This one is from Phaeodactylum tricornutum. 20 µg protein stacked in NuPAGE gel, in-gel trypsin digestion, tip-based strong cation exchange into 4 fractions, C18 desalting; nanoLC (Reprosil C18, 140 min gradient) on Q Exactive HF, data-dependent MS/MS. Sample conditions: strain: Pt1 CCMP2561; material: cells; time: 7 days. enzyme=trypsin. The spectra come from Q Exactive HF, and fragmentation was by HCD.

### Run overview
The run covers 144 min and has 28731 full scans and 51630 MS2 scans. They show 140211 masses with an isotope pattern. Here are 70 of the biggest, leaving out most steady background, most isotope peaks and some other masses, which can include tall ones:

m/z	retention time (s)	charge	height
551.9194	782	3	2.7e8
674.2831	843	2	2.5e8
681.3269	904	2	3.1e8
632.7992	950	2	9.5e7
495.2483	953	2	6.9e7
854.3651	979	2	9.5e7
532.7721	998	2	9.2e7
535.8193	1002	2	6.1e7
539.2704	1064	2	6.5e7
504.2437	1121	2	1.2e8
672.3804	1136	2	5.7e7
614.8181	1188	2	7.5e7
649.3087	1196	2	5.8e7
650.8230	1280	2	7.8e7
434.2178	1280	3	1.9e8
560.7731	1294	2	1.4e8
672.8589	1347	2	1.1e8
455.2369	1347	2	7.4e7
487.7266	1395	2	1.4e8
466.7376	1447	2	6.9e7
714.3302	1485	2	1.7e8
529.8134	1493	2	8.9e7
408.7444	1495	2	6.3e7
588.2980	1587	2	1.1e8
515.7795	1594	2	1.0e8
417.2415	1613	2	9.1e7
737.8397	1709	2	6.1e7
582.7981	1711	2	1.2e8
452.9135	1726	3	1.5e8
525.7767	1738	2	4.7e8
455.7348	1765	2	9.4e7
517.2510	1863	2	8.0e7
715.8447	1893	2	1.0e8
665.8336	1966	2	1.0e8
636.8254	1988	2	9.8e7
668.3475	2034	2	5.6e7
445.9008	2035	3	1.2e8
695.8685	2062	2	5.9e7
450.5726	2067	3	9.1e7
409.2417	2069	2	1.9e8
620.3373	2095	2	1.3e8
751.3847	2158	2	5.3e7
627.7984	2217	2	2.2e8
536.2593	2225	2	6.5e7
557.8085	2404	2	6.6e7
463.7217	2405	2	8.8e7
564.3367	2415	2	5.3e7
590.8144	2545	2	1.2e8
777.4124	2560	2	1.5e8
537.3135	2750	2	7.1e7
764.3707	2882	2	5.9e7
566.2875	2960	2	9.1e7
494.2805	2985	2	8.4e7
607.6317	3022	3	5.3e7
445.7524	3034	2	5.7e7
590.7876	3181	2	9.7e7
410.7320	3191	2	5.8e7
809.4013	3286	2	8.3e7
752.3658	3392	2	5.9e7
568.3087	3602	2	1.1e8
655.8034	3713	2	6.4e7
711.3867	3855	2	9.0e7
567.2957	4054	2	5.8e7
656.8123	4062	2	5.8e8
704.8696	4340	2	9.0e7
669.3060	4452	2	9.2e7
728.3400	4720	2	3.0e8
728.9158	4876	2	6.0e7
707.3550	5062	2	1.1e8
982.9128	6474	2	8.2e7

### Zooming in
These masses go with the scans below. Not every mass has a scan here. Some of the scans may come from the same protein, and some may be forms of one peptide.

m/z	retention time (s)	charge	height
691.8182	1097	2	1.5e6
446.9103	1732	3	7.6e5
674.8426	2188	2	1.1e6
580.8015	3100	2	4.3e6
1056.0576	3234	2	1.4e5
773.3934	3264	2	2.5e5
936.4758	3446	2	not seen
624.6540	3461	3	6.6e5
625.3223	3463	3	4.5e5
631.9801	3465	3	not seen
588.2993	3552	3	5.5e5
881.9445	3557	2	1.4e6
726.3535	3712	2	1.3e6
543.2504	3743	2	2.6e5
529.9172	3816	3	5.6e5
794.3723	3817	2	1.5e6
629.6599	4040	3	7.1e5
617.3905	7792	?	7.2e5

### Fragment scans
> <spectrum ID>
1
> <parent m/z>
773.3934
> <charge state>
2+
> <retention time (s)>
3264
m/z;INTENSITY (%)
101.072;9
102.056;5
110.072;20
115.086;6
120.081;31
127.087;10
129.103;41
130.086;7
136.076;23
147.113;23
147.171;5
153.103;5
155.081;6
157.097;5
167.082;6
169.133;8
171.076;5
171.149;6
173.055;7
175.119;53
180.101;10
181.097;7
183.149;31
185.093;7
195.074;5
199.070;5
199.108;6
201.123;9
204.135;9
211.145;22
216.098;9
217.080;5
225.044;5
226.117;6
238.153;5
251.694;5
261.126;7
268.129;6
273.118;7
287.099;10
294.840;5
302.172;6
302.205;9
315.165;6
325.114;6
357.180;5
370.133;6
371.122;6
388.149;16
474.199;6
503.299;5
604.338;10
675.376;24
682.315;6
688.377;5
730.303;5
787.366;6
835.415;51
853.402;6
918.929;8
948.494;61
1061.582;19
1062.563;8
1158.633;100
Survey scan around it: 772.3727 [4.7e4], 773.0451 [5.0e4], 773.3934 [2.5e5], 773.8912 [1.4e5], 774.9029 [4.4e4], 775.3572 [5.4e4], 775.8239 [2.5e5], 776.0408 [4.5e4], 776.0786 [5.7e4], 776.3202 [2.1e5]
Interpreted peaks:
* 175.12 = y1 +R
* 503.30 = y5
* 604.34 = y6 +T
* 675.38 = y7 +A
* 835.42 = y8 +C[+57.0215]
* 948.49 = y9 +L
* 1061.58 = y10 +I
* 1158.63 = y11 +P
* 173.06 = b2 +N[+0.9840]G
* 287.10 = b3 +N
* 388.15 = b4 +T
* 370.13 = b4-H2O
* 371.12 = b4-NH3
* 853.40 = b8-H2O
* 181.10 = int(TP-H2O)
* 183.15 = int(PI-CO)
* 199.11 = int(TP)
* 211.15 = int(PI)
* 216.10 = int(NT)
* 273.12 = int(GNT)
Leading candidate: N[+0.9840]GNTPILC[+57.0215]ATSVAAR
ID confidence: highly likely, 85%
From: RNA helicase (PTTT1_LOCUS12444, A0A8J9X0P2)

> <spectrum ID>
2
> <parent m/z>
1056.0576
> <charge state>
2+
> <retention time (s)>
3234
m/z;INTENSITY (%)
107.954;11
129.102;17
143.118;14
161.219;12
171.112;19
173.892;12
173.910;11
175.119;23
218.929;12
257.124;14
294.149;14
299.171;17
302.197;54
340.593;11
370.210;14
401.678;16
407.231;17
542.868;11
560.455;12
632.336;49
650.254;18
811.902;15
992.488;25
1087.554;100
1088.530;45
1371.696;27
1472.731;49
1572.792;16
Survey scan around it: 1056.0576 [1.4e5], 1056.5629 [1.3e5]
Interpreted peaks:
* 175.12 = y1 +R
* 632.34 = y6
* 1087.55 = y11
* 1371.70 = y14 +GNL
* 1472.73 = y15 +T
* 171.11 = b2 +AV
* 143.12 = a2
* 257.12 = int(GQA)
* 299.17 = int(LGQ)
* 370.21 = int(LGQA)
Leading candidate: AVLGQAVTGNLPESAAPATTSR
ID confidence: highly likely, 90%
From: PPM-type phosphatase domain-containing protein (PTTT1_LOCUS14062, A0A8J9TI54)

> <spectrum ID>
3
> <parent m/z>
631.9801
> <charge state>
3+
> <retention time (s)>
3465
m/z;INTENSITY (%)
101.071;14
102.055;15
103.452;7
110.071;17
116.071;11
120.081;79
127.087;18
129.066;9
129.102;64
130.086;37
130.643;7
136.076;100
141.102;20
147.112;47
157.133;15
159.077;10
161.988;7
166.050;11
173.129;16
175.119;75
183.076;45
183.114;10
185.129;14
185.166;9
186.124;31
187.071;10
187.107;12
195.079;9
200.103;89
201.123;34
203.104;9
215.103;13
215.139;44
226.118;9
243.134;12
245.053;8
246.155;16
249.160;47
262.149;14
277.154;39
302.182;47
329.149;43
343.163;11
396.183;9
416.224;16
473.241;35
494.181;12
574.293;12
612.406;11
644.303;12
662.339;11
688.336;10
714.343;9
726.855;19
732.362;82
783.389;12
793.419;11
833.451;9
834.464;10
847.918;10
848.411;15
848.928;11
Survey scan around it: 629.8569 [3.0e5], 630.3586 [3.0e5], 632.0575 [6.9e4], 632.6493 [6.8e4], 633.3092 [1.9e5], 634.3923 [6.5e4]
Interpreted peaks:
* 175.12 = y1 +R
* 416.22 = y4 +PSG
* 473.24 = y5 +G
* 574.29 = y6 +T
* 732.36 = y8 +TG
* 726.86 = y15²⁺
* 783.39 = y16²⁺ +L
* 847.92 = y17²⁺ +E
* 200.10 = b2 +AQ
* 329.15 = b3 +E
* 848.41 = b8
* 183.08 = b2-NH3
* 343.16 = int(TGPS)
* 101.07 = Imm-Q
* 102.06 = Imm-E
Leading candidate: AQELGVDLNTVTGTGPSGR and a sodium ion in place of a proton (+21.982 Da), position not fixed by the fragments
ID confidence: highly likely, 90%
From: a variant or close relative of Dihydrolipoamide acetyltransferase component of pyruvate dehydrogenase complex (DHLTA_3, B7GDA9)

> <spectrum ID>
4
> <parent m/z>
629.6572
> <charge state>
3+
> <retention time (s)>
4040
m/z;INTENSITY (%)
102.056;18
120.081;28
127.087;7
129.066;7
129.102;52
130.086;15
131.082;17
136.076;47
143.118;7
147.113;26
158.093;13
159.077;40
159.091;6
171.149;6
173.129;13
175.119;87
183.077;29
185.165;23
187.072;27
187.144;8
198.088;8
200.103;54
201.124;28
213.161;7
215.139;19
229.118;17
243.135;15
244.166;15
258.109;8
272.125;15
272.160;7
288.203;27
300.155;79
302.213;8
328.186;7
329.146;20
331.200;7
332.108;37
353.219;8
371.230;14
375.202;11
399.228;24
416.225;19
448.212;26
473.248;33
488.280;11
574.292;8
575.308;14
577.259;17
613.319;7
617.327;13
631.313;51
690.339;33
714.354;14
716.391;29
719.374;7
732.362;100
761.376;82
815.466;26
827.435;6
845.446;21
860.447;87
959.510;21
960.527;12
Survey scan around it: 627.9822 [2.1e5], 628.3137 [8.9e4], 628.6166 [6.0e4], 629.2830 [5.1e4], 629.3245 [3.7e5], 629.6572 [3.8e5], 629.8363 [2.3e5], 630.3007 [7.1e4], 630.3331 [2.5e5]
Interpreted peaks:
* 175.12 = y1 +R
* 416.23 = y4 +PSG
* 473.25 = y5 +G
* 574.29 = y6 +T
* 631.31 = y7 +G
* 732.36 = y8 +T
* 845.45 = y9 +I
* 200.10 = b2 +AQ
* 329.15 = b3 +E
* 158.09 = y1-NH3
* 714.35 = y8-H2O
* 827.44 = y9-H2O
* 183.08 = b2-NH3
* 272.13 = int(GVD)
* 272.16 = int(ITG)
* 300.16 = int(ELG)
* 328.19 = int(VDL)
* 102.06 = Imm-E
Leading candidate: AQELGVDLNTITGTGPSGR isolated at M+1
ID confidence: highly likely, 90%
Other contenders: AQELGVDLN[+0.9840]TITGTGPSGR, less likely, 5%
The 1 Da shift has two readings: isotope or deamidation.
From: Dihydrolipoamide acetyltransferase component of pyruvate dehydrogenase complex (DHLTA_3, B7GDA9)

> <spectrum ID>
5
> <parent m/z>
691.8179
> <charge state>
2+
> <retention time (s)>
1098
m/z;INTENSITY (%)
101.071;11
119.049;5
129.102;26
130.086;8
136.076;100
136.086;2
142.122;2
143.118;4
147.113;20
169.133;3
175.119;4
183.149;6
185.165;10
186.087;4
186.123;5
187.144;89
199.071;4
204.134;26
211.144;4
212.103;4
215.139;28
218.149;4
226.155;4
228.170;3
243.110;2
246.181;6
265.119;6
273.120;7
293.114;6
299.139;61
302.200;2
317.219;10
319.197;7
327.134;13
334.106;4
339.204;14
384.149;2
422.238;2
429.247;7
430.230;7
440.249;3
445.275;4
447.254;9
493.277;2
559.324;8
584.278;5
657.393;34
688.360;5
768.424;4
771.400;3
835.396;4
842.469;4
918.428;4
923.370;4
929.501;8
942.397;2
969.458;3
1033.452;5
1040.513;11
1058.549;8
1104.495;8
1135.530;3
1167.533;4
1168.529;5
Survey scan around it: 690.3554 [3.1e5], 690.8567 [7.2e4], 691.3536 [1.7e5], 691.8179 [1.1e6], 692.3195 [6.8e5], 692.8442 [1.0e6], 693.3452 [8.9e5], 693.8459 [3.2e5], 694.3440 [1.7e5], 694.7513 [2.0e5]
Interpreted peaks:
* 147.11 = y1 +K
* 204.13 = y2 +G
* 317.22 = y3 +L
* 445.28 = y4 +Q
* 559.32 = y5 +N
* 688.36 = y6 +E
* 835.40 = y7 +M[+15.9949]
* 215.14 = b2 +TL
* 129.10 = y1-H2O
* 130.09 = y1-NH3
* 186.12 = y2-H2O
* 771.40 = y7-CH4SO
* 918.43 = y8-CH4SO
* 1104.50 = y10-CH4SO
* 187.14 = a2
* 334.11 = int(ADM[+15.9949])
* 101.07 = Imm-Q
Leading candidate: TLADM[+15.9949]M[+15.9949]ENQLGK
ID confidence: almost certain, 99%
From: a variant or close relative of Dihydrolipoamide acetyltransferase component of pyruvate dehydrogenase complex (DHLTA_3, B7GDA9)

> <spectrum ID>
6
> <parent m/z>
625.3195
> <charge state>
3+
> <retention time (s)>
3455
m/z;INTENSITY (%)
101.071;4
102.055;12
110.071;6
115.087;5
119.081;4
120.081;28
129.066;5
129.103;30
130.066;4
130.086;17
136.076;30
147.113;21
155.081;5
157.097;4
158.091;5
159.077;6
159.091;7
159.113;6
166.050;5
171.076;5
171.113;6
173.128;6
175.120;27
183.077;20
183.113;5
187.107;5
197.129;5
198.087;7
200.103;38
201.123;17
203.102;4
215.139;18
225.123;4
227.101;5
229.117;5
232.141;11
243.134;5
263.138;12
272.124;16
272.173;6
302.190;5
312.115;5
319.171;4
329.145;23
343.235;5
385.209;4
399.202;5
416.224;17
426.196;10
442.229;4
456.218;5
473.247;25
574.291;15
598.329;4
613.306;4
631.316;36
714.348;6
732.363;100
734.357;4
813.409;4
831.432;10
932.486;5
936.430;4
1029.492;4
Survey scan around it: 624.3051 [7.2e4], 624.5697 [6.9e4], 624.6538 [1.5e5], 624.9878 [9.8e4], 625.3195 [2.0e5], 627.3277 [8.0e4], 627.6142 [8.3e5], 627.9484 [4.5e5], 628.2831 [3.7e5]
Interpreted peaks:
* 175.12 = y1 +R
* 232.14 = y2 +G
* 319.17 = y3 +S
* 416.22 = y4 +P
* 473.25 = y5 +G
* 574.29 = y6 +T
* 631.32 = y7 +G
* 732.36 = y8 +T
* 831.43 = y9 +V
* 932.49 = y10 +T
* 200.10 = b2 +AQ
* 329.15 = b3 +E
* 442.23 = b4 +L
* 158.09 = y1-NH3
* 399.20 = y4-NH3
* 456.22 = y5-NH3
* 613.31 = y7-H2O
* 714.35 = y8-H2O
* 1029.49 = y11-NH3
* 183.08 = b2-NH3
* 312.12 = b3-NH3
* 129.10 = int(GV-CO)
* 155.08 = int(GP)
* 157.10 = int(GV)
* 159.08 = int(TG)
* 171.11 = int(LG)
* 173.13 = int(TV-CO)
* 183.11 = int(TV-H2O)
* 201.12 = int(TV)
* 215.14 = int(EL-CO)
* 225.12 = int(EL-H2O)
* 229.12 = int(DL)
* 243.13 = int(EL)
* 272.12 = int(GVD)
* 385.21 = int(LGVD)
* 101.07 = Imm-Q
* 102.06 = Imm-E
Leading candidate: AQELGVDLNTVTGTGPSGR isolated at M+2
ID confidence: highly likely, 90%
Other contenders: AQELGVDLN[+0.9840]TVTGTGPSGR isolated at M+1, less likely, 10%
The 1 Da shift has two readings: isotope or deamidation.
From: a variant or close relative of Dihydrolipoamide acetyltransferase component of pyruvate dehydrogenase complex (DHLTA_3, B7GDA9)

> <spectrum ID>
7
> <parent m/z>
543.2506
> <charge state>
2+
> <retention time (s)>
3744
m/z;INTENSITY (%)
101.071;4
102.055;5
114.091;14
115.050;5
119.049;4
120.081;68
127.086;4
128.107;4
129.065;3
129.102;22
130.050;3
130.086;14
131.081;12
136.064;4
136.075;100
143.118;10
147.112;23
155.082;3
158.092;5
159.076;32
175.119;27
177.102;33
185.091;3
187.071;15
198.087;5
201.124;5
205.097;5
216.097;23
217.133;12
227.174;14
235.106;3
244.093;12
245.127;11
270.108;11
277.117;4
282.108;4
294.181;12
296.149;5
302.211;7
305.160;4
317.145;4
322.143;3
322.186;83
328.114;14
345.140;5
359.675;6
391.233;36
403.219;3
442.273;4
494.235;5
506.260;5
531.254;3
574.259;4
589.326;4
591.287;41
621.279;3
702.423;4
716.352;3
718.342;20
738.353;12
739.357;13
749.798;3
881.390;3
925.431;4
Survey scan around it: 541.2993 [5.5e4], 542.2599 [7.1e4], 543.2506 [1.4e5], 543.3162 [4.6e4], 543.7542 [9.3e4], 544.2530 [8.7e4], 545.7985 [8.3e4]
Interpreted peaks:
* 147.11 = y1 +K
* 294.18 = y2 +F
* 391.23 = y3 +P
* 506.26 = y4 +D
* 621.28 = y5 +D
* 718.34 = y6 +P
* 359.68 = y6²⁺
* 881.39 = y7 +Y
* 205.10 = b2 +GF
* 129.10 = y1-H2O
* 130.09 = y1-NH3
* 177.10 = a2
* 328.11 = int(PDD)
* 120.08 = Imm-F
* 136.08 = Imm-Y
Leading candidate: GFYPDDPFK
ID confidence: almost certain, 99%
From: PPM-type phosphatase domain-containing protein (PTTT1_LOCUS14062, A0A8J9TI54)

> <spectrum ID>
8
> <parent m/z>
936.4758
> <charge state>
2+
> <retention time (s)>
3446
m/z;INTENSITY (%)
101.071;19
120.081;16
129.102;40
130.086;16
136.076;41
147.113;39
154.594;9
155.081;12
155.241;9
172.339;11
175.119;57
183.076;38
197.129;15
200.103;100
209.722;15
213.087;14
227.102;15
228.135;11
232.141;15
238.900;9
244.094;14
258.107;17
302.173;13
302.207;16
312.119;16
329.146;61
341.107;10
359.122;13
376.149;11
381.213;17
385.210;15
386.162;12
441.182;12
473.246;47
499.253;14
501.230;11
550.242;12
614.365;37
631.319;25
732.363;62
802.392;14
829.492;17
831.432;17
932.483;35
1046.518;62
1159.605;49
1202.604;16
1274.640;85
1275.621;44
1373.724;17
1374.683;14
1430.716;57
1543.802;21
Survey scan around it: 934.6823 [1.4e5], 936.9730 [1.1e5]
Compared with scan 3, this peptide measures about 21.98 Da lighter. The peaks in common include that scan's b2, b3, y1, y5 and y8.
Interpreted peaks:
* 175.12 = y1 +R
* 232.14 = y2 +G
* 473.25 = y5 +GPS
* 631.32 = y7 +GT
* 732.36 = y8 +T
* 831.43 = y9 +V
* 932.48 = y10 +T
* 1046.52 = y11 +N
* 1159.61 = y12 +L
* 1274.64 = y13 +D
* 1430.72 = y15 +GV
* 1543.80 = y16 +L
* 200.10 = b2 +AQ
* 329.15 = b3 +E
* 499.25 = b5 +LG
* 183.08 = b2-NH3
* 312.12 = b3-NH3
* 155.08 = int(GP)
* 228.14 = int(LN)
* 258.11 = int(QE)
* 302.17 = int(TVT)
* 385.21 = int(LGVD)
* 101.07 = Imm-Q
Leading candidate: AQELGVDLNTVTGTGPSGR
ID confidence: almost certain, 99%
From: a variant or close relative of Dihydrolipoamide acetyltransferase component of pyruvate dehydrogenase complex (DHLTA_3, B7GDA9)

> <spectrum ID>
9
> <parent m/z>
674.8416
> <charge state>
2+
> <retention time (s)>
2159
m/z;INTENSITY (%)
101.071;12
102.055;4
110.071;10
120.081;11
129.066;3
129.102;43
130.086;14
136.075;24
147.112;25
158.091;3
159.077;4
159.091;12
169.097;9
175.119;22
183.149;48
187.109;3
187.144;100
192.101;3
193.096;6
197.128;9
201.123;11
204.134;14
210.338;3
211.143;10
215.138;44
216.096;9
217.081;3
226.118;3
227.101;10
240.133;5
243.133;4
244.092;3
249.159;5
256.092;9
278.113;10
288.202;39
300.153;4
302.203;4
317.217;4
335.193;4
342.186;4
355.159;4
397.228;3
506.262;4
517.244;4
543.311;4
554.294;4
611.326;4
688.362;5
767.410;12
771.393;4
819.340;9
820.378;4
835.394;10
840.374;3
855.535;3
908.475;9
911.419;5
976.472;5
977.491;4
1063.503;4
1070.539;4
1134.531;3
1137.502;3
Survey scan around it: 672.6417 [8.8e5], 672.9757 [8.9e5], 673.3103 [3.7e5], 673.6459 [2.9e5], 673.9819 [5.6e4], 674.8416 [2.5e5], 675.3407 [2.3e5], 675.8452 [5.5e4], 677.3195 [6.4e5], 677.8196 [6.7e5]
Interpreted peaks:
* 147.11 = y1 +K
* 204.13 = y2 +G
* 317.22 = y3 +L
* 688.36 = y6 +ENQ
* 835.39 = y7 +M[+15.9949]
* 1063.50 = y9 +DI
* 1134.53 = y10 +A
* 215.14 = b2 +TL
* 129.10 = y1-H2O
* 130.09 = y1-NH3
* 187.11 = y2-NH3
* 771.39 = y7-CH4SO
* 1070.54 = y10-CH4SO
* 197.13 = b2-H2O
* 187.14 = a2
* 300.15 = int(LAD)
* 101.07 = Imm-Q
* 102.06 = Imm-E
Leading candidate: TLADIM[+15.9949]ENQLGK
ID confidence: almost certain, 99%
From: Dihydrolipoamide acetyltransferase component of pyruvate dehydrogenase complex (DHLTA_3, B7GDA9)

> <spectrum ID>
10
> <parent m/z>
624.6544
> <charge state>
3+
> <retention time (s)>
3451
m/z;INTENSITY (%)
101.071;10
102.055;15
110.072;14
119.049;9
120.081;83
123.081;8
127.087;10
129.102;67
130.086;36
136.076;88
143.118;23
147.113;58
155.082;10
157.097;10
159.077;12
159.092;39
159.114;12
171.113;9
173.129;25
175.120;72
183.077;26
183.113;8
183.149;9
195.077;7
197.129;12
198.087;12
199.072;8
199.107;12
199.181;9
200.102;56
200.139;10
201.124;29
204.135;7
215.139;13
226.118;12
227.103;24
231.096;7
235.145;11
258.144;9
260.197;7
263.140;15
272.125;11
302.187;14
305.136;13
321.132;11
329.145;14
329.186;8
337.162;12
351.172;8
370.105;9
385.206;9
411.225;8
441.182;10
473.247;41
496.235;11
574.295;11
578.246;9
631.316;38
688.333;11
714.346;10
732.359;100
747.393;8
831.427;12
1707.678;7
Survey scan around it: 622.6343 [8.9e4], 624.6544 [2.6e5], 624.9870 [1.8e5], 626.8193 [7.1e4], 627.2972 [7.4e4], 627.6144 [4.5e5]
Same neutral mass as scan 8, in a different charge state and at about the same time. The peaks in common include scan 8's b2, b3, y1, y5, y7, y8 and y9.
Interpreted peaks:
* 175.12 = y1 +R
* 473.25 = y5
* 574.30 = y6 +T
* 631.32 = y7 +G
* 732.36 = y8 +T
* 831.43 = y9 +V
* 200.10 = b2 +AQ
* 329.15 = b3 +E
* 714.35 = y8-H2O
* 183.08 = b2-NH3
* 258.14 = int(VTG)
* 272.13 = int(GVD)
* 385.21 = int(LGVD)
* 101.07 = Imm-Q
* 102.06 = Imm-E
Leading candidate: AQELGVDLNTVTGTGPSGR
ID confidence: highly likely, 90%
From: a variant or close relative of Dihydrolipoamide acetyltransferase component of pyruvate dehydrogenase complex (DHLTA_3, B7GDA9)

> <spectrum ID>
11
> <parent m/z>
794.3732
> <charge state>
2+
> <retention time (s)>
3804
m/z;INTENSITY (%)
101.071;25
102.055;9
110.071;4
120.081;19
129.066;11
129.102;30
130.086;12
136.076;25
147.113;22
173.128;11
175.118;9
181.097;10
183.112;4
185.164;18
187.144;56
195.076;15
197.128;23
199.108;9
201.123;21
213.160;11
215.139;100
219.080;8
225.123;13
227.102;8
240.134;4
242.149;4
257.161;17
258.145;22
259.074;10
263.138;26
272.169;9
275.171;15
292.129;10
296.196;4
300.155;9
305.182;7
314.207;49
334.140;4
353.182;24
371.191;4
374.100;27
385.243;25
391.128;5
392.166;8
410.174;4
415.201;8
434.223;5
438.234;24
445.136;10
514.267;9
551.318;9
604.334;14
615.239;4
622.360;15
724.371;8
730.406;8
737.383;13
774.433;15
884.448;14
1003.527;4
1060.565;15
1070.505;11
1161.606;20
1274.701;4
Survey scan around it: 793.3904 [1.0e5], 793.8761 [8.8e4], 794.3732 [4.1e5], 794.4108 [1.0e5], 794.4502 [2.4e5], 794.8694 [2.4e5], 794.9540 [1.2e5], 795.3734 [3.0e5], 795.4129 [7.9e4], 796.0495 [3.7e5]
Interpreted peaks:
* 147.11 = y1 +K
* 275.17 = y2 +Q
* 438.23 = y3 +Y
* 551.32 = y4 +L
* 622.36 = y5 +A
* 737.38 = y6 +D
* 884.45 = y7 +F
* 1070.51 = y9 +DA
* 371.19 = b3 +EIQ
* 129.10 = y1-H2O
* 130.09 = y1-NH3
* 257.16 = y2-H2O
* 258.15 = y2-NH3
* 225.12 = b2-H2O
* 353.18 = b3-H2O
* 615.24 = b5-H2O
* 102.06 = a1
* 215.14 = a2
* 300.16 = int(DAL)
* 334.14 = int(DAF)
* 391.13 = int(QM[+15.9949]D)
* 101.07 = Imm-Q
* 120.08 = Imm-F
* 136.08 = Imm-Y
Leading candidate: EIQM[+15.9949]DAFDALYQK
ID confidence: almost certain, 99%
From: Dihydrolipoamide acetyltransferase component of pyruvate dehydrogenase complex (DHLTA_3, B7GDA9)

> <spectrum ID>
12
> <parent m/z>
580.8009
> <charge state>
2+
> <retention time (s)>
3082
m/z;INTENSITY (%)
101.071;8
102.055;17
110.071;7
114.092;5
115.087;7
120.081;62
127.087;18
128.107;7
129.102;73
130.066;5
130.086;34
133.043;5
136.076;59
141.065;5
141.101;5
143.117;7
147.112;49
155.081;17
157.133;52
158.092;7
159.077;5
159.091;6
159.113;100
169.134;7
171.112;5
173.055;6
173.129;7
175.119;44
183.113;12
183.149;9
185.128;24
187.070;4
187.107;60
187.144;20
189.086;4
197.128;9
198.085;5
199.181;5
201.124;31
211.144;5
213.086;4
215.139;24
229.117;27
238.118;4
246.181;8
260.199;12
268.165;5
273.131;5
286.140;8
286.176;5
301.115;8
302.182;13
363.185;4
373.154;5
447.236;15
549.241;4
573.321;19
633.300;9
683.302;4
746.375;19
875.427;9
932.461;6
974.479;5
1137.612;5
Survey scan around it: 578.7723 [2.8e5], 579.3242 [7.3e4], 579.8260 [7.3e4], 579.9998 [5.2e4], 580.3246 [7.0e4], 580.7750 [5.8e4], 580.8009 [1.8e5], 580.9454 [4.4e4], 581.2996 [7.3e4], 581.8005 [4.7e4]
Interpreted peaks:
* 147.11 = y1 +K
* 447.24 = y3 +NW
* 633.30 = y5 +GE
* 746.38 = y6 +L
* 875.43 = y7 +E
* 974.48 = y8 +V
* 187.11 = b2 +SV
* 286.18 = b3 +V
* 129.10 = y1-H2O
* 130.09 = y1-NH3
* 268.17 = b3-H2O
* 159.11 = a2
* 301.12 = int(GEN)
* 102.06 = Imm-E
* 159.09 = Imm-W
Leading candidate: SVVELGENWK
ID confidence: almost certain, 99%
From: Dihydrolipoamide acetyltransferase component of pyruvate dehydrogenase complex (DHLTA_3, B7GDA9)

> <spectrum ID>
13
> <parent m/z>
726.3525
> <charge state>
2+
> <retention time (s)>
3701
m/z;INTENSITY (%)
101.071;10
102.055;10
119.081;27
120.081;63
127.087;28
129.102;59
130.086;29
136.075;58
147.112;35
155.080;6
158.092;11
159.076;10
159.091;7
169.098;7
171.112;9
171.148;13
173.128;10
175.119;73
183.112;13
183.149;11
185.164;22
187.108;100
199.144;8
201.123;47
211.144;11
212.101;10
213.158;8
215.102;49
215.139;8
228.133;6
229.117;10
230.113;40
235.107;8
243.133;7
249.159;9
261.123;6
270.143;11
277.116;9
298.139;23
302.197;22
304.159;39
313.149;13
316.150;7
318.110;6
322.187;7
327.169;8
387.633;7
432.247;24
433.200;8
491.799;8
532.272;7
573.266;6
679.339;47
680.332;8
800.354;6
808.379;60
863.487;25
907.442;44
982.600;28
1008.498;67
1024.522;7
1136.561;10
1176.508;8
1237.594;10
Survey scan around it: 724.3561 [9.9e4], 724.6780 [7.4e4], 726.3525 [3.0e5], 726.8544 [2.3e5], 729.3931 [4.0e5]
Interpreted peaks:
* 175.12 = y1 +R
* 304.16 = y2 +E
* 433.20 = y3 +E
* 532.27 = y4 +V
* 679.34 = y5 +F
* 808.38 = y6 +E
* 907.44 = y7 +V
* 1008.50 = y8 +T
* 1136.56 = y9 +Q
* 1237.59 = y10 +T
* 215.10 = b2 +DV
* 316.15 = b3 +T
* 158.09 = y1-NH3
* 298.14 = b3-H2O
* 187.11 = a2
* 173.13 = int(VT-CO)
* 183.11 = int(VT-H2O)
* 201.12 = int(VT)
* 212.10 = int(TQ-H2O)
* 229.12 = int(VE)
* 230.11 = int(TQ)
* 277.12 = int(EF)
* 101.07 = Imm-Q
* 102.06 = Imm-E
* 120.08 = Imm-F
Leading candidate: DVTQTVEFVEER
ID confidence: almost certain, 99%
From: RNA helicase (PTTT1_LOCUS12444, A0A8J9X0P2)

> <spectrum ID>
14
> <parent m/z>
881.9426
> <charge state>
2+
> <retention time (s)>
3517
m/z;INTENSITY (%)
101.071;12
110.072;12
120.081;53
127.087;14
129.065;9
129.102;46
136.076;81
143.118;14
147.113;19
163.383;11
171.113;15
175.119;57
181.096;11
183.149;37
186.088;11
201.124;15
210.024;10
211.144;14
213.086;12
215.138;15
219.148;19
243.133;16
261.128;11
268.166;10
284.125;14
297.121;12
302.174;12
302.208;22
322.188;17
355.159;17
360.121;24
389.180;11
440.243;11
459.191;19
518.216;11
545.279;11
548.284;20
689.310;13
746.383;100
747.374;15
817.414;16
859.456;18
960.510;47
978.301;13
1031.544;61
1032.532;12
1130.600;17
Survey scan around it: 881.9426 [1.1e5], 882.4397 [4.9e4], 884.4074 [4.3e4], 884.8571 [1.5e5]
Interpreted peaks:
* 175.12 = y1 +R
* 322.19 = y2 +F
* 548.28 = y4 +PE
* 746.38 = y6 +PT
* 859.46 = y7 +L
* 960.51 = y8 +T
* 1031.54 = y9 +A
* 1130.60 = y10 +V
* 171.11 = b2 +AV
* 355.16 = b4-NH3
* 143.12 = a2
* 183.15 = int(LP-CO)
* 211.14 = int(LP)
* 215.14 = int(TL)
* 120.08 = Imm-F
Leading candidate: AVSNNM[+15.9949]VATLPTPEFR
ID confidence: almost certain, 99%
From: Dihydrolipoamide acetyltransferase component of pyruvate dehydrogenase complex (DHLTA_3, B7GDA9)

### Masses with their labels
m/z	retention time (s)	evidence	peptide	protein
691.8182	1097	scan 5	TLADM[+15.9949]M[+15.9949]ENQLGK	a variant or close relative of Dihydrolipoamide acetyltransferase component of pyruvate dehydrogenase complex (B7GDA9)
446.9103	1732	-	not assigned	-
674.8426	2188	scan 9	TLADIM[+15.9949]ENQLGK	Dihydrolipoamide acetyltransferase component of pyruvate dehydrogenase complex (B7GDA9)
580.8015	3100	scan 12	SVVELGENWK	Dihydrolipoamide acetyltransferase component of pyruvate dehydrogenase complex (B7GDA9)
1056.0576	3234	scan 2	AVLGQAVTGNLPESAAPATTSR	PPM-type phosphatase domain-containing protein (A0A8J9TI54)
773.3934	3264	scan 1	N[+0.9840]GNTPILC[+57.0215]ATSVAAR	RNA helicase (A0A8J9X0P2)
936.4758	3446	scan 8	AQELGVDLNTVTGTGPSGR	a variant or close relative of Dihydrolipoamide acetyltransferase component of pyruvate dehydrogenase complex (B7GDA9)
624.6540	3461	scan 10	AQELGVDLNTVTGTGPSGR	a variant or close relative of Dihydrolipoamide acetyltransferase component of pyruvate dehydrogenase complex (B7GDA9)
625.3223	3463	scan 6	AQELGVDLNTVTGTGPSGR isolated at M+2	a variant or close relative of Dihydrolipoamide acetyltransferase component of pyruvate dehydrogenase complex (B7GDA9)
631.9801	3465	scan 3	AQELGVDLNTVTGTGPSGR and a sodium ion in place of a proton (+21.982 Da), position not fixed by the fragments	a variant or close relative of Dihydrolipoamide acetyltransferase component of pyruvate dehydrogenase complex (B7GDA9)
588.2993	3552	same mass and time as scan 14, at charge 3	AVSNNM[+15.9949]VATLPTPEFR	Dihydrolipoamide acetyltransferase component of pyruvate dehydrogenase complex (B7GDA9)
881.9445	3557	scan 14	AVSNNM[+15.9949]VATLPTPEFR	Dihydrolipoamide acetyltransferase component of pyruvate dehydrogenase complex (B7GDA9)
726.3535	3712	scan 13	DVTQTVEFVEER	RNA helicase (A0A8J9X0P2)
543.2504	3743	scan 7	GFYPDDPFK	PPM-type phosphatase domain-containing protein (A0A8J9TI54)
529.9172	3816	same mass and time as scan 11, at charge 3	EIQM[+15.9949]DAFDALYQK	Dihydrolipoamide acetyltransferase component of pyruvate dehydrogenase complex (B7GDA9)
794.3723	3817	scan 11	EIQM[+15.9949]DAFDALYQK	Dihydrolipoamide acetyltransferase component of pyruvate dehydrogenase complex (B7GDA9)
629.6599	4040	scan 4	AQELGVDLNTITGTGPSGR isolated at M+1	Dihydrolipoamide acetyltransferase component of pyruvate dehydrogenase complex (B7GDA9)
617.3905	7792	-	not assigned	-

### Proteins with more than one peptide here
- Scans 1 and 13: 2 peptides of RNA helicase (PTTT1_LOCUS12444, A0A8J9X0P2). These scans cover residues 286-297 and 360-374 of its 489 residues.
- Scans 2 and 7: 2 peptides of PPM-type phosphatase domain-containing protein (PTTT1_LOCUS14062, A0A8J9TI54). These scans cover residues 13-21 and 139-160 of its 329 residues.
- Scans 3, 4, 5, 6, 8, 9, 10, 11, 12 and 14: 7 peptides of Dihydrolipoamide acetyltransferase component of pyruvate dehydrogenase complex (DHLTA_3, B7GDA9) or of its close relatives.